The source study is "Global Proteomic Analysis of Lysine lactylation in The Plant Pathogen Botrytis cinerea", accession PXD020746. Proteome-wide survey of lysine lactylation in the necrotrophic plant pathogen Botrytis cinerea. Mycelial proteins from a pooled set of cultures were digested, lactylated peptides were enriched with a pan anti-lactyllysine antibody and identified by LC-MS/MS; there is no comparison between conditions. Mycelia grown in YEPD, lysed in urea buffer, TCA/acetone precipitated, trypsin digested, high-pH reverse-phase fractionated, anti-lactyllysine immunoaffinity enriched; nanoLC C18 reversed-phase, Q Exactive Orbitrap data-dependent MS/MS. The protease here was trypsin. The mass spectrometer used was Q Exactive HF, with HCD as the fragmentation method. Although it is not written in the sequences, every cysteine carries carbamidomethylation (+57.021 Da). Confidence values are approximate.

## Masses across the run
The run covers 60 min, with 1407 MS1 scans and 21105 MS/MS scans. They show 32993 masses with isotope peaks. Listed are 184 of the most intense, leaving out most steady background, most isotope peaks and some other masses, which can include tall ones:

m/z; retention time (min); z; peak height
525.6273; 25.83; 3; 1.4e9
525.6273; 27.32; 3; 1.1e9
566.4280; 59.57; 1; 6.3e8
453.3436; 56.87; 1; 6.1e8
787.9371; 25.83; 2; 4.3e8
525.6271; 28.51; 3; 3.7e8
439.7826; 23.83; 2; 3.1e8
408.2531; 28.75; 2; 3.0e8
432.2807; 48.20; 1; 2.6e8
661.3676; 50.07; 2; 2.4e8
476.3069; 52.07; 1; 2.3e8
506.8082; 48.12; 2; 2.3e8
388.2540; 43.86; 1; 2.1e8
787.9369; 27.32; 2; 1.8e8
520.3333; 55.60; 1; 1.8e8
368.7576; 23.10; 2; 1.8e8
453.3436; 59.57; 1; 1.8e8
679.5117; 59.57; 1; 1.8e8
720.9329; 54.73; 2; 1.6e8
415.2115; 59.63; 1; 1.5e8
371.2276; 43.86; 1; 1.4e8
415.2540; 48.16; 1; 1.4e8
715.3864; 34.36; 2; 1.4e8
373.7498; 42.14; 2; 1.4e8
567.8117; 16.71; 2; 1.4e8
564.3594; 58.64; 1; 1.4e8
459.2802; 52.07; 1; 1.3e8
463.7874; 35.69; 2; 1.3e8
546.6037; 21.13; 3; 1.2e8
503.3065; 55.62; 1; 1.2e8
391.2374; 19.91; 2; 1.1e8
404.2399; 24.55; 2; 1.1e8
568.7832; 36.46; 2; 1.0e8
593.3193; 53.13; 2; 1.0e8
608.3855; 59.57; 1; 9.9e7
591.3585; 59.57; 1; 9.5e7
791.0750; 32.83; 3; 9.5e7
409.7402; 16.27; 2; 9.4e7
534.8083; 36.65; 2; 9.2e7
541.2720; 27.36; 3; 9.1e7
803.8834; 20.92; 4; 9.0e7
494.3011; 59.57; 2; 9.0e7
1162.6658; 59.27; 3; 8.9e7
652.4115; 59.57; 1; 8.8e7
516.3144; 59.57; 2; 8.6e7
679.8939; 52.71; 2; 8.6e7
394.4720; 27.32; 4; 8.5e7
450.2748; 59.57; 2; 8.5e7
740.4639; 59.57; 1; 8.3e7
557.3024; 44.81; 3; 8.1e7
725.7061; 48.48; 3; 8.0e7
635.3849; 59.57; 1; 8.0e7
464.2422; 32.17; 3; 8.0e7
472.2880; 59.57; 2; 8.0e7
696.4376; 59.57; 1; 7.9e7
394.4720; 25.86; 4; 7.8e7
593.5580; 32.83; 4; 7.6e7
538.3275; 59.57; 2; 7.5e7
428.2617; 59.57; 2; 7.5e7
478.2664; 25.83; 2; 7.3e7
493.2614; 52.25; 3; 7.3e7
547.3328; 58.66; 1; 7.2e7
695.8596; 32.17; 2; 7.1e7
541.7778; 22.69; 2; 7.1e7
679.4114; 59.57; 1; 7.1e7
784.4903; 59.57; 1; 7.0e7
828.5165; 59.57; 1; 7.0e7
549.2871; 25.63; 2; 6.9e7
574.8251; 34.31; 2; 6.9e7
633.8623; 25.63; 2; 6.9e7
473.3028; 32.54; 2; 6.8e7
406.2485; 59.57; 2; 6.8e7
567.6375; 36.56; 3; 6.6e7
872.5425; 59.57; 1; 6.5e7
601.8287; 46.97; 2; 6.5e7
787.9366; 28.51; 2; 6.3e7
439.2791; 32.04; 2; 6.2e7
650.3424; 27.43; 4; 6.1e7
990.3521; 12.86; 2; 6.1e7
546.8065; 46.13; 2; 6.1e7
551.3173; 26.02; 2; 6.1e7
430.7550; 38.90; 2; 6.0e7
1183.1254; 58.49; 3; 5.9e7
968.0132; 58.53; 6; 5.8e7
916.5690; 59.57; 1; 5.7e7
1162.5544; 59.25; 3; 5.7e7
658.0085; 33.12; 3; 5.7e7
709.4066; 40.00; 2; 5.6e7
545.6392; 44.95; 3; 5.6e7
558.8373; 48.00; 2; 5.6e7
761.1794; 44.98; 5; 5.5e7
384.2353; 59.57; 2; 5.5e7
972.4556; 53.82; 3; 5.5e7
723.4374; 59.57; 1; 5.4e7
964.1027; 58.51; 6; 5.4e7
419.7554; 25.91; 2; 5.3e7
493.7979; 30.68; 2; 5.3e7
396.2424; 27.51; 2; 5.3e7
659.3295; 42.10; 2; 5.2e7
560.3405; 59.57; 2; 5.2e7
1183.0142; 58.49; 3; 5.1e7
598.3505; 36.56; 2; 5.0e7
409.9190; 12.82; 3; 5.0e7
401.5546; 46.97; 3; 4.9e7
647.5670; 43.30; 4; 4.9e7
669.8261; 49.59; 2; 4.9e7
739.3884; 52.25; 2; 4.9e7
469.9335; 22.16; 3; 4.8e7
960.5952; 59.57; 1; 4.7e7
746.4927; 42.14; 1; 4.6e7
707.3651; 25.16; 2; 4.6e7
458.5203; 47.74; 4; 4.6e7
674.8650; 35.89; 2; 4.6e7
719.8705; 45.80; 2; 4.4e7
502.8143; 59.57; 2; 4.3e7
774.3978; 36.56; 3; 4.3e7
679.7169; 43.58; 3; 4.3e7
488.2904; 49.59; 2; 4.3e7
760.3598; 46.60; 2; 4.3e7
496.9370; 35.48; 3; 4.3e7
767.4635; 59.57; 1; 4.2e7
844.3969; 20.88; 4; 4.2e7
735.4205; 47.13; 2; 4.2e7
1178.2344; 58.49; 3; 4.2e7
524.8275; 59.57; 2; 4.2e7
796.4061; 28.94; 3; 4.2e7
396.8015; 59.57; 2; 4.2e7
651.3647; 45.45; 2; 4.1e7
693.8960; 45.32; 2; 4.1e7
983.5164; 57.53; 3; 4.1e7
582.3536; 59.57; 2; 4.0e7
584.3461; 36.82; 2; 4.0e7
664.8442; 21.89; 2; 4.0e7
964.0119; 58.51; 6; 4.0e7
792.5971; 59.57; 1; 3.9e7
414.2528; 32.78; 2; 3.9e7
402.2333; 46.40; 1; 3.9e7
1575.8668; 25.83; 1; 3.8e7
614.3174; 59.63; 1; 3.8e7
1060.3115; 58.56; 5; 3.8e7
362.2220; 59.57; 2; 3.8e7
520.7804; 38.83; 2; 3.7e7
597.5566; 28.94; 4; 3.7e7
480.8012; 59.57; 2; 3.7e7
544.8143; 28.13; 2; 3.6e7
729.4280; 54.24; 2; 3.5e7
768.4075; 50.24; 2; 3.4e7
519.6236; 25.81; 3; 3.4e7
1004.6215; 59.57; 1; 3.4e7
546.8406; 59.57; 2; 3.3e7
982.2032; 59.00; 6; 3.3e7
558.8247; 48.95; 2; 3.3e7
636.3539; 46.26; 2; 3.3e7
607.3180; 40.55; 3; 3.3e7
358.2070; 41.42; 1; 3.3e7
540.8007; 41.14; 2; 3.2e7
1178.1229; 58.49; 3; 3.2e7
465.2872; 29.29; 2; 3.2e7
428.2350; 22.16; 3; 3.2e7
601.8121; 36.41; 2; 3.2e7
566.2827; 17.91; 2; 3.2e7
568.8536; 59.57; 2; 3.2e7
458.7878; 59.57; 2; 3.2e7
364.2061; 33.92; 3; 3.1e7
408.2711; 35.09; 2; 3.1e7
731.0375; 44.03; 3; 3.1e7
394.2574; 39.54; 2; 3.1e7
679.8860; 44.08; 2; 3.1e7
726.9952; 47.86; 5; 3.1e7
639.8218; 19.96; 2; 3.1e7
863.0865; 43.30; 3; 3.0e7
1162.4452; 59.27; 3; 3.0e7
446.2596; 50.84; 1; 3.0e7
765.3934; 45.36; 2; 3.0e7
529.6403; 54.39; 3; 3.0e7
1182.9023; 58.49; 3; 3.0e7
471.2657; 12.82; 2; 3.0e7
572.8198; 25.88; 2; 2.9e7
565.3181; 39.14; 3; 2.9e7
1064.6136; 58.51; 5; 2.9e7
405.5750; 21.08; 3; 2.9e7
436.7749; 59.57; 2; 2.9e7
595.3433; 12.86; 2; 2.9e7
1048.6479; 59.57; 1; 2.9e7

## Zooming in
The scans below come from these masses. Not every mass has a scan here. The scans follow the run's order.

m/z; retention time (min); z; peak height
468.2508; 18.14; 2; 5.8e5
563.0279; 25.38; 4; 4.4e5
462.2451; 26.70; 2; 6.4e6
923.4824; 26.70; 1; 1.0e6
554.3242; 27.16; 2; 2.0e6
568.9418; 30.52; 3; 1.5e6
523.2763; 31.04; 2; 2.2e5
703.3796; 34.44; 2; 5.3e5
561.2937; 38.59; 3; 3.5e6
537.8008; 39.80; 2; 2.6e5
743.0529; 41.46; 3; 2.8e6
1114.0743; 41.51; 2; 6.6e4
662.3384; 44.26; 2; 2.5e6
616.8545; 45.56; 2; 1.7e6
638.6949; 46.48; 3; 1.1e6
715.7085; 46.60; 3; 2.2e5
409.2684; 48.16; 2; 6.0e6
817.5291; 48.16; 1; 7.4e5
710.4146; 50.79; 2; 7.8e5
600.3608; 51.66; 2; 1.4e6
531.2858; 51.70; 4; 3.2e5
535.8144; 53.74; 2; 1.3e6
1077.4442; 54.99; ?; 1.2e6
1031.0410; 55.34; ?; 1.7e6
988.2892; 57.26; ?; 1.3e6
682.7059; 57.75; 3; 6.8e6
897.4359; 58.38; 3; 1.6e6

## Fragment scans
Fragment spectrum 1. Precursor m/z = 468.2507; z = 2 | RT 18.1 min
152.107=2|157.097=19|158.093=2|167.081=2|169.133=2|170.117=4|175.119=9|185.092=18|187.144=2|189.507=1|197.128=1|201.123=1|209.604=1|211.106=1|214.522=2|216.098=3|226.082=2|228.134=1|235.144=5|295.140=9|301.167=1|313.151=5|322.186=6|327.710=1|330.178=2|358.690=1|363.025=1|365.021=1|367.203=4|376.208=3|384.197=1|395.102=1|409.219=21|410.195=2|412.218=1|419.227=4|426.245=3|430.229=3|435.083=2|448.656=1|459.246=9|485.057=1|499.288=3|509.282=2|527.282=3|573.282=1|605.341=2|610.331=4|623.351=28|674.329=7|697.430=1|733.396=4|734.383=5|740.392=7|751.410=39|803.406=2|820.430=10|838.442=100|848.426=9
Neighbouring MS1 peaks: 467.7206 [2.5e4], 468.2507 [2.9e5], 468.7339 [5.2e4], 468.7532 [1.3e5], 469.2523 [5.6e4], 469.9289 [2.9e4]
Peak assignments:
751.410 → y6
623.351 → y5
409.219 → y3
157.097 → a2
185.092 → b2
175.119 → y1
459.246 → p-H2O 2+
295.140 → b3-H2O
313.151 → b3
734.383 → y6-NH3
367.203 → y6-H2O 2+
733.396 → y6-H2O
376.208 → y6 2+
527.282 → b5
499.288 → a5
158.093 → y1-NH3
167.081 → b2-H2O
605.341 → y5-H2O
Best hit: SPQLTAYR, probability 0.45

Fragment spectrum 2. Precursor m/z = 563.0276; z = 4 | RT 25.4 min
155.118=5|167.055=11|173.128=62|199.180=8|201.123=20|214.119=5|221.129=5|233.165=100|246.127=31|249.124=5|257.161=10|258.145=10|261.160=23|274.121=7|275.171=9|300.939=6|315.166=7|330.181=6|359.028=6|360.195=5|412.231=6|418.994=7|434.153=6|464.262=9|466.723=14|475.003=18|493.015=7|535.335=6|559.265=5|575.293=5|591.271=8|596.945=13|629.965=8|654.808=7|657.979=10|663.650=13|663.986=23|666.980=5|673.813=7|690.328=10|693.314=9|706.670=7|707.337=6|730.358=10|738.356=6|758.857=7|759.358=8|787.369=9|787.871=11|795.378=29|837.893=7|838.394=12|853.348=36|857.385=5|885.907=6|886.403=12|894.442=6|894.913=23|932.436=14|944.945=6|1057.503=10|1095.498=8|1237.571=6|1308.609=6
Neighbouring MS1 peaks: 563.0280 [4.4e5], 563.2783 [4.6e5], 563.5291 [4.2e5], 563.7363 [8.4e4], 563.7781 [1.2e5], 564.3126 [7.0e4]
Peak assignments:
233.165 → a2
173.128 → int TV-CO
795.378 → y6
261.160 → b2
663.986 → y18 3+ M+1
894.913 → y16 2+
201.123 → int TV
932.436 → y7
466.723 → y7 2+
596.945 → y16 3+
663.650 → y18 3+
886.403 → y16-NH3 2+
787.871 → y14 2+ M+1
257.161 → y2-H2O
258.145 → y2-NH3
690.328 → y12 2+
275.171 → y2
787.369 → y14 2+
629.965 → y17 3+
1095.498 → y8
759.358 → y13 2+ M+1
758.857 → y13 2+
654.808 → y11 2+
315.166 → int TVN
1308.609 → y11
738.356 → y5
412.231 → y3
885.907 → y16-H2O 2+
1237.571 → y10
221.129 → int FT-CO
249.124 → int FT
575.293 → y4
214.119 → int VN
Best hit: LFTVNTGHAAAAYHGYYHQK, probability 0.99

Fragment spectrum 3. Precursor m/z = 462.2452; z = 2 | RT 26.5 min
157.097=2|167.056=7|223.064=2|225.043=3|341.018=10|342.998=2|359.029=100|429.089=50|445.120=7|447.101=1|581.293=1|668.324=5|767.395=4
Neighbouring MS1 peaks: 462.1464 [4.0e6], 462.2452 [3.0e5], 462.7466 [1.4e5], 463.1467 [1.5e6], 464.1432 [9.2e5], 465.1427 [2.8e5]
Peak assignments:
668.324 → y6
767.395 → y7
157.097 → b2
581.293 → y5
Best hit: GVVSADTFK, probability 0.90

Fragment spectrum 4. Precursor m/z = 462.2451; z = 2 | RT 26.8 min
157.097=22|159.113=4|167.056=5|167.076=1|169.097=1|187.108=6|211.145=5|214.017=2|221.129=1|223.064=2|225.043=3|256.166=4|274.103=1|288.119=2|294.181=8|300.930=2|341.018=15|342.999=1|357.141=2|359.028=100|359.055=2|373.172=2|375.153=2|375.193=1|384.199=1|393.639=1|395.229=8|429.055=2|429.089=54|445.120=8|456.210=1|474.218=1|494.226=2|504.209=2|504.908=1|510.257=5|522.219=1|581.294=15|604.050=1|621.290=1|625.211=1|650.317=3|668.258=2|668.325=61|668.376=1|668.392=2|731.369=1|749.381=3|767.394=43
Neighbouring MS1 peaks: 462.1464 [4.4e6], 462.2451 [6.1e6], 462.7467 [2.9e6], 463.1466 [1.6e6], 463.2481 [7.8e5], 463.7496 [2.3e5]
Same precursor as scan 3 and at about the same time. Shared peaks include that scan's b2, y5, y6 and y7.
Peak assignments:
668.325 → y6
767.394 → y7
157.097 → b2
581.294 → y5
294.181 → y2
395.229 → y3
187.108 → int VS
510.257 → y4
159.113 → int VS-CO
256.166 → b3
650.317 → y6-H2O
749.381 → y7-H2O
375.153 → int SADT
288.119 → int ADT
373.172 → int VSAD
169.097 → int VS-H2O
375.193 → y7-H2O 2+
274.103 → int SAD
384.199 → y7 2+
Best hit: GVVSADTFK, probability 0.99

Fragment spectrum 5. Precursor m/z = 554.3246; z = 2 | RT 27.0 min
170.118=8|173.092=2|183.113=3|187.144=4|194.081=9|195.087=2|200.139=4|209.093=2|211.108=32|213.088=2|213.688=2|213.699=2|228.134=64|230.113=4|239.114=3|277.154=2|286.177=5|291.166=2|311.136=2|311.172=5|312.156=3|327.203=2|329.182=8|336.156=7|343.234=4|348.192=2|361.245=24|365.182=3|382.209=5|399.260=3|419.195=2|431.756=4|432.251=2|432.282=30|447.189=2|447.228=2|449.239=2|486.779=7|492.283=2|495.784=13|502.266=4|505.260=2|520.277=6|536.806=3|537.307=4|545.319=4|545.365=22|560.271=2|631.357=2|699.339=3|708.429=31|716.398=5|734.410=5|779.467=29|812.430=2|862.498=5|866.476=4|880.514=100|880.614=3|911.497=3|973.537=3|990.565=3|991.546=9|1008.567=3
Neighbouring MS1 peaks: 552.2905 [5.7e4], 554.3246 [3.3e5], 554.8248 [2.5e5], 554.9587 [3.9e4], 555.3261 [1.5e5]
Peak assignments:
880.514 → y7
228.134 → b2
211.108 → b2-NH3
708.429 → y5
432.282 → y3
779.467 → y6
361.245 → y2
545.365 → y4
495.784 → y8-H2O 2+
991.546 → y8-NH3
329.182 → b3
336.156 → int TAY
286.177 → int AK[hydroxyisobutyryl]
311.172 → b3-H2O
382.209 → b4-H2O
862.498 → y7-H2O
545.319 → p-H2O 2+
200.139 → a2
230.113 → int QT
343.234 → y2-H2O
431.756 → y7-H2O 2+
312.156 → b3-NH3
1008.567 → y8
399.260 → int LAK[hydroxyisobutyryl]
990.565 → y8-H2O
277.154 → int YL
348.192 → int AYL
432.251 → y7-NH3 2+
449.239 → int TAYL
173.092 → int TA
Best hit: VQTAYLAK[hydroxyisobutyryl]K, probability 0.85

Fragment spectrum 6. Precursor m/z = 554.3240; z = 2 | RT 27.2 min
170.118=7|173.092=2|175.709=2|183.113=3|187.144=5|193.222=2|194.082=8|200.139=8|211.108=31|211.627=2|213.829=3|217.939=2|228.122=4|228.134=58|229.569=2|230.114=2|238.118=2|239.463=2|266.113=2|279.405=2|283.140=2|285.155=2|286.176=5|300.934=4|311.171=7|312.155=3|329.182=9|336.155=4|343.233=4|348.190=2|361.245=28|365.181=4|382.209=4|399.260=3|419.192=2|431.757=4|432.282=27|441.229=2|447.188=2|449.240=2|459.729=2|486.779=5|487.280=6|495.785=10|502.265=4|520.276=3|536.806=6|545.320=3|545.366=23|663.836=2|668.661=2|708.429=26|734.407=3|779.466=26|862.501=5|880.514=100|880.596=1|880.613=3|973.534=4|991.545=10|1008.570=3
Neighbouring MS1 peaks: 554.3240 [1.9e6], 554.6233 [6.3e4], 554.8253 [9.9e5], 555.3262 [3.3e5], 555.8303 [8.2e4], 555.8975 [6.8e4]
The same precursor as scan 5 and at about the same time. The peaks in common include that scan's b3, y2, y3, y4, y5, y6, y7 and y8.
Peak assignments:
880.514 → y7
228.134 → b2
211.108 → b2-NH3
361.245 → y2
432.282 → y3
779.466 → y6
708.429 → y5
545.366 → y4
991.545 → y8-NH3
495.785 → y8-H2O 2+
329.182 → b3
200.139 → a2
311.171 → b3-H2O
286.176 → int AK[hydroxyisobutyryl]
862.501 → y7-H2O
382.209 → b4-H2O
431.757 → y7-H2O 2+
336.155 → int TAY
343.233 → y2-H2O
545.320 → p-H2O 2+
1008.570 → y8
312.155 → b3-NH3
399.260 → int LAK[hydroxyisobutyryl]
348.190 → int AYL
449.240 → int TAYL
230.114 → int QT
173.092 → int TA
Best hit: VQTAYLAK[hydroxyisobutyryl]K, probability 0.85

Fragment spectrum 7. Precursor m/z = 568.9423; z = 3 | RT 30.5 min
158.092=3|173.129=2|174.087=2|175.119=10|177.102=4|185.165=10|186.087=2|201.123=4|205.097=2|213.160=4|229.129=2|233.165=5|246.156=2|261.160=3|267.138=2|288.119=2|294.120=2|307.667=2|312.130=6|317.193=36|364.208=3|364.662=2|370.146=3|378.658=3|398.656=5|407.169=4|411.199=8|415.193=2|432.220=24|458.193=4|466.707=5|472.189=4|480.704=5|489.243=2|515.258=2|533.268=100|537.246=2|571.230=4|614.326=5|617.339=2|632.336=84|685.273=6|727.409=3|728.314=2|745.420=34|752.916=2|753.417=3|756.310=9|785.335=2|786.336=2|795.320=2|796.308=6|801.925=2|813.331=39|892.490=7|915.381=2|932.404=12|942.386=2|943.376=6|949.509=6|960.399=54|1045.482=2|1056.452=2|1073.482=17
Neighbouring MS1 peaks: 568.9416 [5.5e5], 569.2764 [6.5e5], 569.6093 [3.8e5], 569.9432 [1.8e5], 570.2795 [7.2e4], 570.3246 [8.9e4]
Peak assignments:
533.268 → y5
632.336 → y6
960.399 → b9
813.331 → b8
317.193 → y3
745.420 → y7
432.220 → y4
1073.482 → b10
932.404 → a9
185.165 → int LV-CO
175.119 → y1
756.310 → b7
411.199 → b4
892.490 → y8
943.376 → b9-NH3
949.509 → y9
796.308 → b8-NH3
685.273 → b6
312.130 → b3
480.704 → b9 2+
614.326 → y6-H2O
398.656 → b8-NH3 2+
233.165 → int FL-CO
213.160 → int LV
407.169 → b8 2+
571.230 → b5
472.189 → b9-NH3 2+
201.123 → int VT
177.102 → int GF-CO
158.092 → y1-NH3
727.409 → y7-H2O
261.160 → int FL
370.146 → b7-NH3 2+
378.658 → b7 2+
364.208 → y7-H2O 2+
288.119 → int TDA
942.386 → b9-H2O
229.129 → y2-NH3
173.129 → int VT-CO
1056.452 → b10-NH3
537.246 → b10 2+
246.156 → y2
294.120 → b3-H2O
785.335 → a8
186.087 → int NA
1045.482 → a10
415.193 → y4-NH3
795.320 → b8-H2O
307.667 → y6-H2O 2+
205.097 → int GF
267.138 → y5 2+
515.258 → y5-H2O
728.314 → a7
Best hit: SSHVCNAGFLVTDAAR, probability 0.99

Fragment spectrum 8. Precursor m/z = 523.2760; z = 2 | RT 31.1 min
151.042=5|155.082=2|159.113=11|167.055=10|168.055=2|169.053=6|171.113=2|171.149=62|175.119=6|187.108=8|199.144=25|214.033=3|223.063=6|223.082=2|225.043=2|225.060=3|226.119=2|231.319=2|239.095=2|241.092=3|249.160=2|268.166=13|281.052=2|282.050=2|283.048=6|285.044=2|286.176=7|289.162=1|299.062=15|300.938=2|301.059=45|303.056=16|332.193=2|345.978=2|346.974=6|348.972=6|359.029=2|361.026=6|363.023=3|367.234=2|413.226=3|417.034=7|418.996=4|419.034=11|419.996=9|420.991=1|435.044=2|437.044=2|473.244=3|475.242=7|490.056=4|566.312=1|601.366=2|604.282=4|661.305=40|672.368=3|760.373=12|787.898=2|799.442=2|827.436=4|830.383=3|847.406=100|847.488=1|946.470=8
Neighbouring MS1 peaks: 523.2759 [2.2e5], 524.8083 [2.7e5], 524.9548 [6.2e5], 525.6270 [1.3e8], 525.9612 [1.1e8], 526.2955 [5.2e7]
Peak assignments:
847.406 → y7
171.149 → a2
661.305 → y5
199.144 → b2
268.166 → b3-H2O
760.373 → y6
159.113 → int VS-CO
946.470 → y8
187.108 → int VS
286.176 → b3
475.242 → y3
175.119 → y1
604.282 → y4
830.383 → y7-NH3
367.234 → b4-H2O
289.162 → y2
Best hit: VVSVGEWNR, probability 0.99

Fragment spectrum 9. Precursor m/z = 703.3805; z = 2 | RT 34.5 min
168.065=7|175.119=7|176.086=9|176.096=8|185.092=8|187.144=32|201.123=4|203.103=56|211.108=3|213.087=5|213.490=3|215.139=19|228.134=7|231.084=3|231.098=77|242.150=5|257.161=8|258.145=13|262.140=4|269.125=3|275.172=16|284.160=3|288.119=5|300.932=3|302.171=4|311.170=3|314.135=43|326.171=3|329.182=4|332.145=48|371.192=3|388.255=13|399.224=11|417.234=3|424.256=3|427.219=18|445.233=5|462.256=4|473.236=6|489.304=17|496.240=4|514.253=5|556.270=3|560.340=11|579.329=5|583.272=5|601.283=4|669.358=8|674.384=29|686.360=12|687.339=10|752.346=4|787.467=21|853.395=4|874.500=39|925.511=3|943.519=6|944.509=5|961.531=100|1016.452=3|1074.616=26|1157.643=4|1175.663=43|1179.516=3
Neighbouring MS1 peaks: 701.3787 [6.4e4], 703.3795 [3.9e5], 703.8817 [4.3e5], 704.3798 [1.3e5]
Peak assignments:
961.531 → y9
231.098 → b2
203.103 → a2
332.145 → b3
314.135 → b3-H2O
1175.663 → y11
874.500 → y8
187.144 → int TL-CO
674.384 → y6
1074.616 → y10
787.467 → y7
215.139 → int TL
427.219 → b4-H2O
489.304 → y4
275.172 → y2
258.145 → y2-NH3
388.255 → y3
560.340 → y5
257.161 → y2-H2O
228.134 → int IN
943.519 → y9-H2O
944.509 → y9-NH3
242.150 → int IQ
514.253 → b5-H2O
445.233 → b4
579.329 → y11-H2O 2+
213.087 → b2-H2O
329.182 → y6-NH3 2+
1157.643 → y11-H2O
601.283 → b6-H2O
302.171 → int TLS
201.123 → int LS
417.234 → a4
284.160 → int TLS-H2O
Best hit: TETLSSINATIQK, probability 0.99

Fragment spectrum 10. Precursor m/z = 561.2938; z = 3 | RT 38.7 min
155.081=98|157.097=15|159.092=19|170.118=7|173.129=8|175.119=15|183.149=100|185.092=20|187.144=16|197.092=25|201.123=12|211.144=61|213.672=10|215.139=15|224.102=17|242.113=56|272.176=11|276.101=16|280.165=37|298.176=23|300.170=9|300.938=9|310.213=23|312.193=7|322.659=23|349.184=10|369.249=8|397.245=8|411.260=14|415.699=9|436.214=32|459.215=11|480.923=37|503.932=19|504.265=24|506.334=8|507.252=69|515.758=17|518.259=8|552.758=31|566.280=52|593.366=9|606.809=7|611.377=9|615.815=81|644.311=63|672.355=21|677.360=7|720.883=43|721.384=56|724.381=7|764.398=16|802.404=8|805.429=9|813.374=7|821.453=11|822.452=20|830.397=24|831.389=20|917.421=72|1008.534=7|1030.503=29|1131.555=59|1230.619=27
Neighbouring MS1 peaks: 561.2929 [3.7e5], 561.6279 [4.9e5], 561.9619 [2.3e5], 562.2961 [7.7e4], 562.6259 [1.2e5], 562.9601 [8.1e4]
Peak assignments:
183.149 → int PI-CO
155.081 → b2
615.815 → y11 2+
917.421 → y8
507.252 → y5
644.311 → y6
211.144 → int PI
1131.555 → y10
242.113 → b3
721.384 → y13 2+ M+1
566.280 → y10 2+
720.883 → y13 2+
480.923 → y13 3+
280.165 → int SPI-H2O
436.214 → y4
1030.503 → y9
1230.619 → y11
830.397 → y7
322.659 → y6 2+
298.176 → int SPI
310.213 → int PIV
672.355 → y12 2+
185.092 → int PS
159.092 → Imm-W
515.758 → y9 2+
224.102 → b3-H2O
187.144 → int TL-CO
764.398 → y14 2+
215.139 → int TL
157.097 → int PS-CO
175.119 → y1
411.260 → int PIVT
201.123 → int VT
459.215 → y8 2+
349.184 → y3
415.699 → y7 2+
611.377 → int PIVTLS
173.129 → int VT-CO
397.245 → int SPIV
606.809 → y11-H2O 2+
Best hit: GPSPIVTLSWHASSSR, probability 0.99

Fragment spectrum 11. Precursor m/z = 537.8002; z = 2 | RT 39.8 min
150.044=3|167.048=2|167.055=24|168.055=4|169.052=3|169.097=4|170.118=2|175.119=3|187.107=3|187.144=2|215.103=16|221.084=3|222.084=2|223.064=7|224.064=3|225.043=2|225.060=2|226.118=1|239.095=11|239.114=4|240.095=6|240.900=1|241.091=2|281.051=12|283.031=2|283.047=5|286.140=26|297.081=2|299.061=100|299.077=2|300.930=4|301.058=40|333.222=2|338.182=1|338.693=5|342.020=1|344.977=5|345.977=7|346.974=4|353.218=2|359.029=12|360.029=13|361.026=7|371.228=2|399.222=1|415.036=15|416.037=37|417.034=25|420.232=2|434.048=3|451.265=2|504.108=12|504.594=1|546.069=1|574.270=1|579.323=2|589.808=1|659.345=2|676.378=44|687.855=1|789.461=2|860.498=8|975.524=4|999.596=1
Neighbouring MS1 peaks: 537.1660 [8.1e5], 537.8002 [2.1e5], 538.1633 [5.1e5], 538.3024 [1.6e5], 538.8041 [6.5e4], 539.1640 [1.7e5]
Peak assignments:
676.378 → y5
286.140 → b3
215.103 → b2
860.498 → y7
338.693 → y5 2+
975.524 → y8
175.119 → y1
187.107 → a2
371.228 → a4
789.461 → y6
451.265 → y3
579.323 → y4
659.345 → y5-NH3
399.222 → b4
338.182 → y2
Best hit: VDALPQIYR, probability 0.99

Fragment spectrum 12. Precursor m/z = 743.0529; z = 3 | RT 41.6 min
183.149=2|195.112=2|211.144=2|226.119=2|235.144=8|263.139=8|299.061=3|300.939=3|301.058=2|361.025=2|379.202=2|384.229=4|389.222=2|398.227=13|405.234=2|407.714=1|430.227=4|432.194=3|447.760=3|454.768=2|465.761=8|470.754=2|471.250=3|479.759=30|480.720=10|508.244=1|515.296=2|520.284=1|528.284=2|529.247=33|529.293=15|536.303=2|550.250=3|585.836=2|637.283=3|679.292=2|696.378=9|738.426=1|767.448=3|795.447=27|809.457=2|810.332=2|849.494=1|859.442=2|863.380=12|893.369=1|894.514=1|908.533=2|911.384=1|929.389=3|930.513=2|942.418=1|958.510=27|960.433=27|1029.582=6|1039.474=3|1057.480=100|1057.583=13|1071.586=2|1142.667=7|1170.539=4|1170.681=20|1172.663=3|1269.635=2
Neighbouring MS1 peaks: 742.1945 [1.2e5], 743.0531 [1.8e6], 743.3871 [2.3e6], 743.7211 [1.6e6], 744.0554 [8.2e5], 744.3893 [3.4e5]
Peak assignments:
1057.480 → y9
529.247 → y9 2+
479.759 → b9 2+
960.433 → y8
958.510 → b9
795.447 → b8
529.293 → b10 2+
398.227 → b8 2+
1057.583 → b10
863.380 → y7
480.720 → y8 2+
696.378 → b7
235.144 → int VY-CO
263.139 → int VY
1029.582 → a10
432.194 → y7 2+
471.250 → b9-NH3 2+
1039.474 → y9-H2O
767.448 → a8
637.283 → y5
550.250 → int PPPEE
389.222 → b8-H2O 2+
679.292 → int PPPEEE
585.836 → b11 2+
1269.635 → y11
183.149 → int LP-CO
195.112 → int PP
226.119 → b3-H2O
211.144 → int LP
930.513 → a9
379.202 → y3
470.754 → b9-H2O 2+
942.418 → y8-H2O
520.284 → b10-H2O 2+
508.244 → y4
Best hit: GSVRAPQVYVLPPPEEEMTK, probability 0.99

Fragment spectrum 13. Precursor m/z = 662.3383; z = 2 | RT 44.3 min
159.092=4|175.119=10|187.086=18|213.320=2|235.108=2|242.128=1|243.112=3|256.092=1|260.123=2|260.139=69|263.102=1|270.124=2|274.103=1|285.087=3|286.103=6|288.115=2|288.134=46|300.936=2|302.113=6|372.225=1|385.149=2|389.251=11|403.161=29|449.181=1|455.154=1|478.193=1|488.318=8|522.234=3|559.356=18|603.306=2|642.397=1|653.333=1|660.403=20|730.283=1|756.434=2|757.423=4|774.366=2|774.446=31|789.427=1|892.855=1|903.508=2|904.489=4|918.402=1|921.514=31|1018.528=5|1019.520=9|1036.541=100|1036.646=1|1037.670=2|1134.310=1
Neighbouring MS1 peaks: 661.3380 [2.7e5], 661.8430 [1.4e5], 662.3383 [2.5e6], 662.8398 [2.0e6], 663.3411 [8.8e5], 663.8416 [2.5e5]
Peak assignments:
1036.541 → y8
260.139 → a2
288.134 → b2
774.446 → y6
921.514 → y7
403.161 → b3
660.403 → y5
559.356 → y4
389.251 → y2
175.119 → y1
1019.520 → y8-NH3
488.318 → y3
302.113 → int WD
1018.528 → y8-H2O
904.489 → y7-NH3
159.092 → Imm-W
757.423 → y6-NH3
270.124 → b2-H2O
903.508 → y7-H2O
756.434 → y6-H2O
235.108 → int DF-CO
603.306 → y9-NH3 2+
385.149 → b3-H2O
653.333 → p-H2O 2+
642.397 → y5-H2O
478.193 → int DFNT
263.102 → int DF
449.181 → int WDF
918.402 → b8-NH3
372.225 → y2-NH3
Best hit: TWDFNTAVK[hydroxyisobutyryl]R, probability 0.90

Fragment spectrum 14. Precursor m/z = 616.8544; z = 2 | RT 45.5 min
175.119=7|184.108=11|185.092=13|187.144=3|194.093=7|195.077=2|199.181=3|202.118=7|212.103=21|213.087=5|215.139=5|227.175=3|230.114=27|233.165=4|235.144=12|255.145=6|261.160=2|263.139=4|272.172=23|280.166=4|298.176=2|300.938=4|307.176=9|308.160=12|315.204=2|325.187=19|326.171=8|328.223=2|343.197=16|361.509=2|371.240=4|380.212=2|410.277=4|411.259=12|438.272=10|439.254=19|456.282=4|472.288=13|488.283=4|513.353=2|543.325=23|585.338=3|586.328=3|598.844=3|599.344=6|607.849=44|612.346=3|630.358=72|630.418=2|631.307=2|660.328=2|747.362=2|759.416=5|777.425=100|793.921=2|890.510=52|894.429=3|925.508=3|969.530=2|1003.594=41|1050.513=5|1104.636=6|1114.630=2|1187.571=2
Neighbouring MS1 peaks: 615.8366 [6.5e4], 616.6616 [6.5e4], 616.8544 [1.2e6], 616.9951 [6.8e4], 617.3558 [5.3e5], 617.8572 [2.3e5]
Peak assignments:
777.425 → y7
630.358 → y6
890.510 → y8
607.849 → p-H2O 2+
1003.594 → y9
230.114 → b2
543.325 → y5
272.172 → y2
212.103 → b2-H2O
325.187 → b3-H2O
439.254 → b4-NH3
343.197 → b3
472.288 → y4
438.272 → b4-H2O
326.171 → b3-NH3
202.118 → a2
175.119 → y1
255.145 → y2-NH3
1104.636 → y10
215.139 → int TL
213.087 → b2-NH3
759.416 → y7-H2O
280.166 → int TVP-H2O
456.282 → b4
371.240 → y3
233.165 → int LF-CO
227.175 → int LL
612.346 → y6-H2O
586.328 → b5-NH3
187.144 → int TL-CO
199.181 → int LL-CO
585.338 → b5-H2O
328.223 → int TLL
261.160 → int LF
315.204 → a3
380.212 → y7-H2O 2+
298.176 → int TVP
Best hit: QTLLFSATVPR, probability 0.99
Likely interfering peptide: VYALITHGVFSGDALER (3+), giving b2 263.139, y4 488.283, y6 660.328, y7 747.362, y8 894.429

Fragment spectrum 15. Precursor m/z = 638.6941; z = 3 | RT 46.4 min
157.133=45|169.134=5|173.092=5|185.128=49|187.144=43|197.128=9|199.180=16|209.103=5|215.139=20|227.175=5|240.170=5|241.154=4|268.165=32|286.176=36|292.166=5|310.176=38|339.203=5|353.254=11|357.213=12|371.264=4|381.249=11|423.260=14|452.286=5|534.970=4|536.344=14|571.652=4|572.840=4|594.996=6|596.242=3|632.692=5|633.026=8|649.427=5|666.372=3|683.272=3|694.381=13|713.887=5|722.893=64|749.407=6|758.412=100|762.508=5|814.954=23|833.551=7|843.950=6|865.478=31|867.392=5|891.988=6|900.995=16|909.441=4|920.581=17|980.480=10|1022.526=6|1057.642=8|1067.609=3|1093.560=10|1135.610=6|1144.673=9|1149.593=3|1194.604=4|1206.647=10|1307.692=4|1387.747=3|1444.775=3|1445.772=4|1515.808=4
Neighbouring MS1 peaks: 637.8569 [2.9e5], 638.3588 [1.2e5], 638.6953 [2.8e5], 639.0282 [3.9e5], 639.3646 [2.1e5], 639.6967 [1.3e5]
Peak assignments:
758.412 → y15 2+
722.893 → y14 2+
185.128 → b2
157.133 → a2
187.144 → int TL-CO
310.176 → y2
286.176 → b3
268.165 → b3-H2O
865.478 → y17 2+
814.954 → y16 2+
215.139 → int TL
920.581 → y8
900.995 → y18 2+
199.180 → int LI-CO
423.260 → y3
536.344 → y4
694.381 → y13 2+
357.213 → int ATLA
381.249 → b4-H2O
1144.673 → y10
197.128 → int TL-H2O
633.026 → p-H2O 3+ M+1
1057.642 → y9
833.551 → y7
749.407 → y15-H2O 2+
891.988 → y18-H2O 2+
173.092 → int AT
227.175 → int LI
452.286 → b5-H2O
632.692 → p-H2O 3+
713.887 → y14-H2O 2+
292.166 → y2-H2O
649.427 → y5
762.508 → y6
572.840 → y10 2+
1445.772 → y14 M+1
1515.808 → y15
1444.775 → y14
1387.747 → y13
Best hit: IATLAGGGESHSALILLYK, probability 0.99

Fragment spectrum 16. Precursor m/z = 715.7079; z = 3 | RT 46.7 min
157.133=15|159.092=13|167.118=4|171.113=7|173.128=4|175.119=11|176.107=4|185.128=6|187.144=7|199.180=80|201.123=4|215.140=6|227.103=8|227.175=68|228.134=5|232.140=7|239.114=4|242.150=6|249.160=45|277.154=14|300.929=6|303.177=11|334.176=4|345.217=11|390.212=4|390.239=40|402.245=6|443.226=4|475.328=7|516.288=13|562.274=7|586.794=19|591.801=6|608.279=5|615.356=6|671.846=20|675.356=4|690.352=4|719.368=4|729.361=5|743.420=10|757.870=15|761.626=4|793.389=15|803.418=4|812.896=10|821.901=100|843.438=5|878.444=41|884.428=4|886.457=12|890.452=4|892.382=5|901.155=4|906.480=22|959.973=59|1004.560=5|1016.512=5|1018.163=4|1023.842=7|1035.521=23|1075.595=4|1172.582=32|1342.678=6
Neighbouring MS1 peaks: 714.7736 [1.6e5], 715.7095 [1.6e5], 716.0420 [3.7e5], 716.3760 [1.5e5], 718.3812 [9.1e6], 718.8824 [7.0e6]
Peak assignments:
821.901 → y16 2+
199.180 → a2
227.175 → b2
959.973 → y18 2+
249.160 → int LY-CO
878.444 → y17 2+
390.239 → b3
1172.582 → y10
1035.521 → y9
906.480 → y8
671.846 → y12 2+
586.794 → y10 2+
757.870 → y14 2+
793.389 → y15 2+
277.154 → int LY
516.288 → y5
303.177 → y3
175.119 → y1
743.420 → y7
812.896 → y16-H2O 2+
232.140 → y2
171.113 → int IG
615.356 → y6
402.245 → y4
1342.678 → y12
242.150 → int IGA
1016.512 → y19 2+
729.361 → y13 2+
228.134 → int QV
334.176 → int YIG
Best hit: LLYIGAGDGIHEYQVNVAGR, probability 0.99

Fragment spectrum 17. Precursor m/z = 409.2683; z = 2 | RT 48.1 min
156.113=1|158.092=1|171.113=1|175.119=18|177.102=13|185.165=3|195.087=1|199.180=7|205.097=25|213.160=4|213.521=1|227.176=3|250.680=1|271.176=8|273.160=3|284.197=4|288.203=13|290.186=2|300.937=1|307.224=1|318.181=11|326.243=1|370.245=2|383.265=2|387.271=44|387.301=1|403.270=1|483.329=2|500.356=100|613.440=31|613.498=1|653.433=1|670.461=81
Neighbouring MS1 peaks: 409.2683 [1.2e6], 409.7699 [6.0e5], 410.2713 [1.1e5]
Peak assignments:
500.356 → y4
670.461 → y6
387.271 → y3
613.440 → y5
205.097 → b2
175.119 → y1
177.102 → a2
288.203 → y2
318.181 → b3
271.176 → y2-NH3
199.180 → int IL-CO
213.160 → int LV
284.197 → int GIL
227.176 → int IL
185.165 → int LV-CO
370.245 → y3-NH3
383.265 → int GILV
483.329 → y4-NH3
290.186 → a3
326.243 → int ILV
158.092 → y1-NH3
307.224 → y5 2+
171.113 → int GI
653.433 → y6-NH3
250.680 → y4 2+
Best hit: FGILVIR, probability 0.99

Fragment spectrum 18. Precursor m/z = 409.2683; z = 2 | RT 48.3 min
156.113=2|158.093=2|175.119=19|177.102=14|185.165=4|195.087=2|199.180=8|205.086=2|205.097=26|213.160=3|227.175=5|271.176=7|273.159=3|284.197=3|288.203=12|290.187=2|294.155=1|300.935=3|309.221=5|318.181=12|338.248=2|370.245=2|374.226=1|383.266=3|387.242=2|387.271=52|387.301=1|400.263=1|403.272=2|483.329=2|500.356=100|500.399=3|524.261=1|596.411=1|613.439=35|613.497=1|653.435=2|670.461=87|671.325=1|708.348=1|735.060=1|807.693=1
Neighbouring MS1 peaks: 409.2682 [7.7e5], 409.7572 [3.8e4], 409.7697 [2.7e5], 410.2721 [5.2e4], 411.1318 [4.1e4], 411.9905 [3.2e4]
Same precursor as scan 17 and at about the same time. The peaks in common include scan 17's b2, b3, y1, y2, y3, y4, y5 and y6.
Peak assignments:
500.356 → y4
670.461 → y6
387.271 → y3
613.439 → y5
205.097 → b2
175.119 → y1
177.102 → a2
288.203 → y2
318.181 → b3
199.180 → int IL-CO
271.176 → y2-NH3
227.175 → int IL
185.165 → int LV-CO
213.160 → int LV
383.266 → int GILV
284.197 → int GIL
653.435 → y6-NH3
158.093 → y1-NH3
290.187 → a3
483.329 → y4-NH3
370.245 → y3-NH3
596.411 → y5-NH3
400.263 → p-H2O 2+
Best hit: FGILVIR, probability 0.99

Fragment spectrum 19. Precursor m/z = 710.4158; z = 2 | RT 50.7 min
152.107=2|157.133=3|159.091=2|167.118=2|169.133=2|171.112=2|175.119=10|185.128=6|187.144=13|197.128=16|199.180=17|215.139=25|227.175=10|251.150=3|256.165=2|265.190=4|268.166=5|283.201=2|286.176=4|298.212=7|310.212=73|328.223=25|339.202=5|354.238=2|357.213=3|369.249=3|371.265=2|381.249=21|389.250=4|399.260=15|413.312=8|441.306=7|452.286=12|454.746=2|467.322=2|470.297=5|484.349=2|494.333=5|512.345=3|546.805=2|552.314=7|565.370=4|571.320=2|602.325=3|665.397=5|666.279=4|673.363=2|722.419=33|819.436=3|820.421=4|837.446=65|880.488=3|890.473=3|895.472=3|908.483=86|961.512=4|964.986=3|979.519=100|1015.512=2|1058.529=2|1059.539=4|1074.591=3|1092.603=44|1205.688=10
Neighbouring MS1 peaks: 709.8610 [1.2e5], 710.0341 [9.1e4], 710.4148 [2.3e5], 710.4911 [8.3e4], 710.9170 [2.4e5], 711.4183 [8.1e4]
Peak assignments:
979.519 → y8
908.483 → y7
310.212 → b3-H2O
837.446 → y6
1092.603 → y9
722.419 → y5
215.139 → b2
328.223 → b3
199.180 → int II-CO
197.128 → b2-H2O
399.260 → int TIIA
187.144 → a2
227.175 → int II
1205.688 → y10
175.119 → y1
413.312 → a4
552.314 → y3
441.306 → b4
298.212 → int IIA
185.128 → int IA
494.333 → b5-H2O
665.397 → y4
389.250 → y2
961.512 → y8-H2O
565.370 → b6-H2O
820.421 → y6-NH3
512.345 → b5
157.133 → int IA-CO
890.473 → y7-H2O
1074.591 → y9-H2O
369.249 → int IIAA
819.436 → y6-H2O
484.349 → a5
546.805 → y9 2+
454.746 → y7 2+
171.112 → int GL
256.165 → int IAA
Best hit: LTIIAADGLYK[hydroxyisobutyryl]R, probability 0.90

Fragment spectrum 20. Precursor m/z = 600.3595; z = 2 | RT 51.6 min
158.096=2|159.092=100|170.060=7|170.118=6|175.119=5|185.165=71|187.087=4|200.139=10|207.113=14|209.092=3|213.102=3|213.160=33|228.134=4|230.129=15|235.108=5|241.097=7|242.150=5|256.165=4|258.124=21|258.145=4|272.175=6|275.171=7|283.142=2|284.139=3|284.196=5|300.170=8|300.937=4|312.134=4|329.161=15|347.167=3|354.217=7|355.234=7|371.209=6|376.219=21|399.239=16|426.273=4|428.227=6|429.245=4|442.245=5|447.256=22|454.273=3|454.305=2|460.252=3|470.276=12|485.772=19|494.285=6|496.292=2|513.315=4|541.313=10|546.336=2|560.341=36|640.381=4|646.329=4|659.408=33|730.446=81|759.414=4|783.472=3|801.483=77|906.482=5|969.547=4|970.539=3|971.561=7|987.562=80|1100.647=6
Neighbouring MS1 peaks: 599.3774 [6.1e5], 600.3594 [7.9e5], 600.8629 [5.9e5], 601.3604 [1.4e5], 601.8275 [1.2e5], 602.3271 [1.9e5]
Peak assignments:
159.092 → Imm-W
730.446 → y7
987.562 → y9
801.483 → y8
185.165 → a2
560.341 → y5
659.408 → y6
213.160 → b2
447.256 → y4
376.219 → y3
258.124 → int WA
485.772 → y9-NH3 2+
399.239 → b3
230.129 → int WA-CO
329.161 → int WAA
470.276 → b4
541.313 → b5
300.170 → int LW
275.171 → y2
355.234 → int AAVL
428.227 → int WAAV
494.285 → y9 2+
272.175 → int LW-CO
1100.647 → y10
371.209 → int LWA
242.150 → int AAV
442.245 → int LWAA
284.196 → int AVL
258.145 → y2-NH3
969.547 → y9-H2O
429.245 → y4-H2O
640.381 → b6
513.315 → a5
783.472 → y8-H2O
970.539 → y9-NH3
Best hit: VLWAAVLATQK, probability 0.99

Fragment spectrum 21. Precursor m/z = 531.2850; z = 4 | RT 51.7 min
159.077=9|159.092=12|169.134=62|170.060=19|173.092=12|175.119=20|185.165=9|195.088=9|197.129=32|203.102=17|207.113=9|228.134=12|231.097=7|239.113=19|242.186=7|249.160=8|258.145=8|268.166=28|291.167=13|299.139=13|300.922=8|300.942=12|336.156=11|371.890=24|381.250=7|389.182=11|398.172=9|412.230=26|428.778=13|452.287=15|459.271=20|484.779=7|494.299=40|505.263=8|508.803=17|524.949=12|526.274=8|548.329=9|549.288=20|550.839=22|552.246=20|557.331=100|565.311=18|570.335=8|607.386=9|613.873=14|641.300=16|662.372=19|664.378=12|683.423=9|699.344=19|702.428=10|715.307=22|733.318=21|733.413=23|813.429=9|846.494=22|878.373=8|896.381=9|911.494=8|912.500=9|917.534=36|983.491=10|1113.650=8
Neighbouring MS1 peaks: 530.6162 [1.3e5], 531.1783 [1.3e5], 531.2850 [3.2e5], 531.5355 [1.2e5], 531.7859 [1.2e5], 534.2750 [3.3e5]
Peak assignments:
557.331 → y10 2+
917.534 → y8
268.166 → int PVA
412.230 → y3
371.890 → y10 3+
733.413 → y6
715.307 → b6-H2O
846.494 → y7
733.318 → b6
459.271 → y8 2+
549.288 → y4
662.372 → y5
508.803 → y9 2+
452.287 → int PVALA
613.873 → y11 2+
173.092 → b2
336.156 → b3
896.381 → b7
398.172 → int AYY
258.145 → y2-NH3
1113.650 → y10
878.373 → b7-H2O
381.250 → int LPVA
Best hit: TAYYSFYLPVALALHHQK, probability 0.99

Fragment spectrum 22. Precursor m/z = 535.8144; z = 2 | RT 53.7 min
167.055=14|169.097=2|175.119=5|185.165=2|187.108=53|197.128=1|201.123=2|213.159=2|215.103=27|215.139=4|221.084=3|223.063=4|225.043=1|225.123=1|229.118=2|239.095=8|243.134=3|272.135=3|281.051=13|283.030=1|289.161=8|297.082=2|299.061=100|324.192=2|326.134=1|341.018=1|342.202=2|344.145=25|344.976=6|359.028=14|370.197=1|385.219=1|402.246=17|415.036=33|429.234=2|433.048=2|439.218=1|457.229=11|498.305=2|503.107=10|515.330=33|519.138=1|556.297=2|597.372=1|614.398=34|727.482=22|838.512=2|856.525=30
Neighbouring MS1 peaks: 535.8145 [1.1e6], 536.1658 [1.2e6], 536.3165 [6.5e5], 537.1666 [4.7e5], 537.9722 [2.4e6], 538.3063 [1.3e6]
Peak assignments:
187.108 → a2
614.398 → y5
515.330 → y4
856.525 → y7
215.103 → b2
344.145 → b3
727.482 → y6
402.246 → y3
457.229 → b4
289.161 → y2
175.119 → y1
215.139 → int EL-CO
243.134 → int EL
272.135 → y2-NH3
838.512 → y7-H2O
556.297 → b5
342.202 → int VEL
498.305 → y4-NH3
324.192 → int VEL-H2O
201.123 → int VE-CO
429.234 → a4
229.118 → int VE
213.159 → int LV
185.165 → int LV-CO
385.219 → y3-NH3
597.372 → y5-NH3
225.123 → int EL-H2O
326.134 → b3-H2O
439.218 → b4-H2O
Best hit: DVELVLLNR, probability 0.99

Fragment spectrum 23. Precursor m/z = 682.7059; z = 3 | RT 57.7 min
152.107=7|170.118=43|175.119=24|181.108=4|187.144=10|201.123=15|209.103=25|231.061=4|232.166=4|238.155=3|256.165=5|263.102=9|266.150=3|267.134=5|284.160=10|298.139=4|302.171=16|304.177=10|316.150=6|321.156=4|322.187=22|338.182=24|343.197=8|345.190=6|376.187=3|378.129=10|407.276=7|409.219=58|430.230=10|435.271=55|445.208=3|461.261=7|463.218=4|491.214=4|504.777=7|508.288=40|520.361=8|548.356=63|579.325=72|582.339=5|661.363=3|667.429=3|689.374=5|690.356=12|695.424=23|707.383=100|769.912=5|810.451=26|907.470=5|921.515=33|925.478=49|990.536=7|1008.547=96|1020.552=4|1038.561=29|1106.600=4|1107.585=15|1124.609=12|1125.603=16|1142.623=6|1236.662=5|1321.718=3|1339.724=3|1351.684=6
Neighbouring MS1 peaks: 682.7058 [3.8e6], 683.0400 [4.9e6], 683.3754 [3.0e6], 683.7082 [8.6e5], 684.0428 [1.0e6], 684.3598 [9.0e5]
Peak assignments:
707.383 → y6
1008.547 → y8
579.325 → y5
548.356 → b5
409.219 → y3
435.271 → b4
925.478 → b8
508.288 → y4
921.515 → y7
1038.561 → b9
810.451 → b7
209.103 → b2
175.119 → y1
338.182 → y2
695.424 → b6
322.187 → b3
1125.603 → b10
302.171 → int SK[hydroxyisobutyryl]
201.123 → int LS
1107.585 → b10-H2O
690.356 → y6-NH3
304.177 → b3-H2O
284.160 → int SK[hydroxyisobutyryl]-H2O
430.230 → int SK[hydroxyisobutyryl]Q
378.129 → int FDD
263.102 → int FD
343.197 → int K[hydroxyisobutyryl]Q
520.361 → a5
407.276 → a4
990.536 → y8-H2O
504.777 → y8 2+
461.261 → y7 2+
1351.684 → y11
316.150 → int DLS
1236.662 → y10
907.470 → b8-H2O
769.912 → b13 2+
491.214 → int IFDD
321.156 → y2-NH3
231.061 → int DD
181.108 → a2
298.139 → int DLS-H2O
1020.552 → b9-H2O
376.187 → int IFD
667.429 → a6
1321.718 → b11-H2O
1339.724 → b11
661.363 → b11-H2O 2+
Best hit: HALIIFDDLSK[hydroxyisobutyryl]QAVAYR, probability 0.90

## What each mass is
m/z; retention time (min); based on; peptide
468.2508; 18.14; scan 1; SPQLTAYR (only a guess)
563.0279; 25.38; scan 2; LFTVNTGHAAAAYHGYYHQK
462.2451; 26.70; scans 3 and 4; GVVSADTFK
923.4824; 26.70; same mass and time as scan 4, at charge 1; GVVSADTFK
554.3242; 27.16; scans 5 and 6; VQTAYLAK[hydroxyisobutyryl]K
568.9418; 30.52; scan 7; SSHVCNAGFLVTDAAR
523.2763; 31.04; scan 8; VVSVGEWNR
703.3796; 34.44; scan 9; TETLSSINATIQK
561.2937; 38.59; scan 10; GPSPIVTLSWHASSSR
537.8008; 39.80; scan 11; VDALPQIYR
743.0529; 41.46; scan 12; GSVRAPQVYVLPPPEEEMTK
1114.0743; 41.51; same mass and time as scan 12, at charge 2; GSVRAPQVYVLPPPEEEMTK
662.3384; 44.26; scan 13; TWDFNTAVK[hydroxyisobutyryl]R
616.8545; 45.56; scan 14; QTLLFSATVPR
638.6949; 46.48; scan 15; IATLAGGGESHSALILLYK
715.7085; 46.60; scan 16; LLYIGAGDGIHEYQVNVAGR
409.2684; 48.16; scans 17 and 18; FGILVIR
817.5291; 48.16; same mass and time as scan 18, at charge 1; FGILVIR
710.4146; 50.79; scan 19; LTIIAADGLYK[hydroxyisobutyryl]R
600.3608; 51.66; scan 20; VLWAAVLATQK
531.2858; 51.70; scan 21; TAYYSFYLPVALALHHQK
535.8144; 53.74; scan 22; DVELVLLNR
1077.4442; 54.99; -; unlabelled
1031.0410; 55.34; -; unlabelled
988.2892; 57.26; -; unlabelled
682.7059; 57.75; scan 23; HALIIFDDLSK[hydroxyisobutyryl]QAVAYR
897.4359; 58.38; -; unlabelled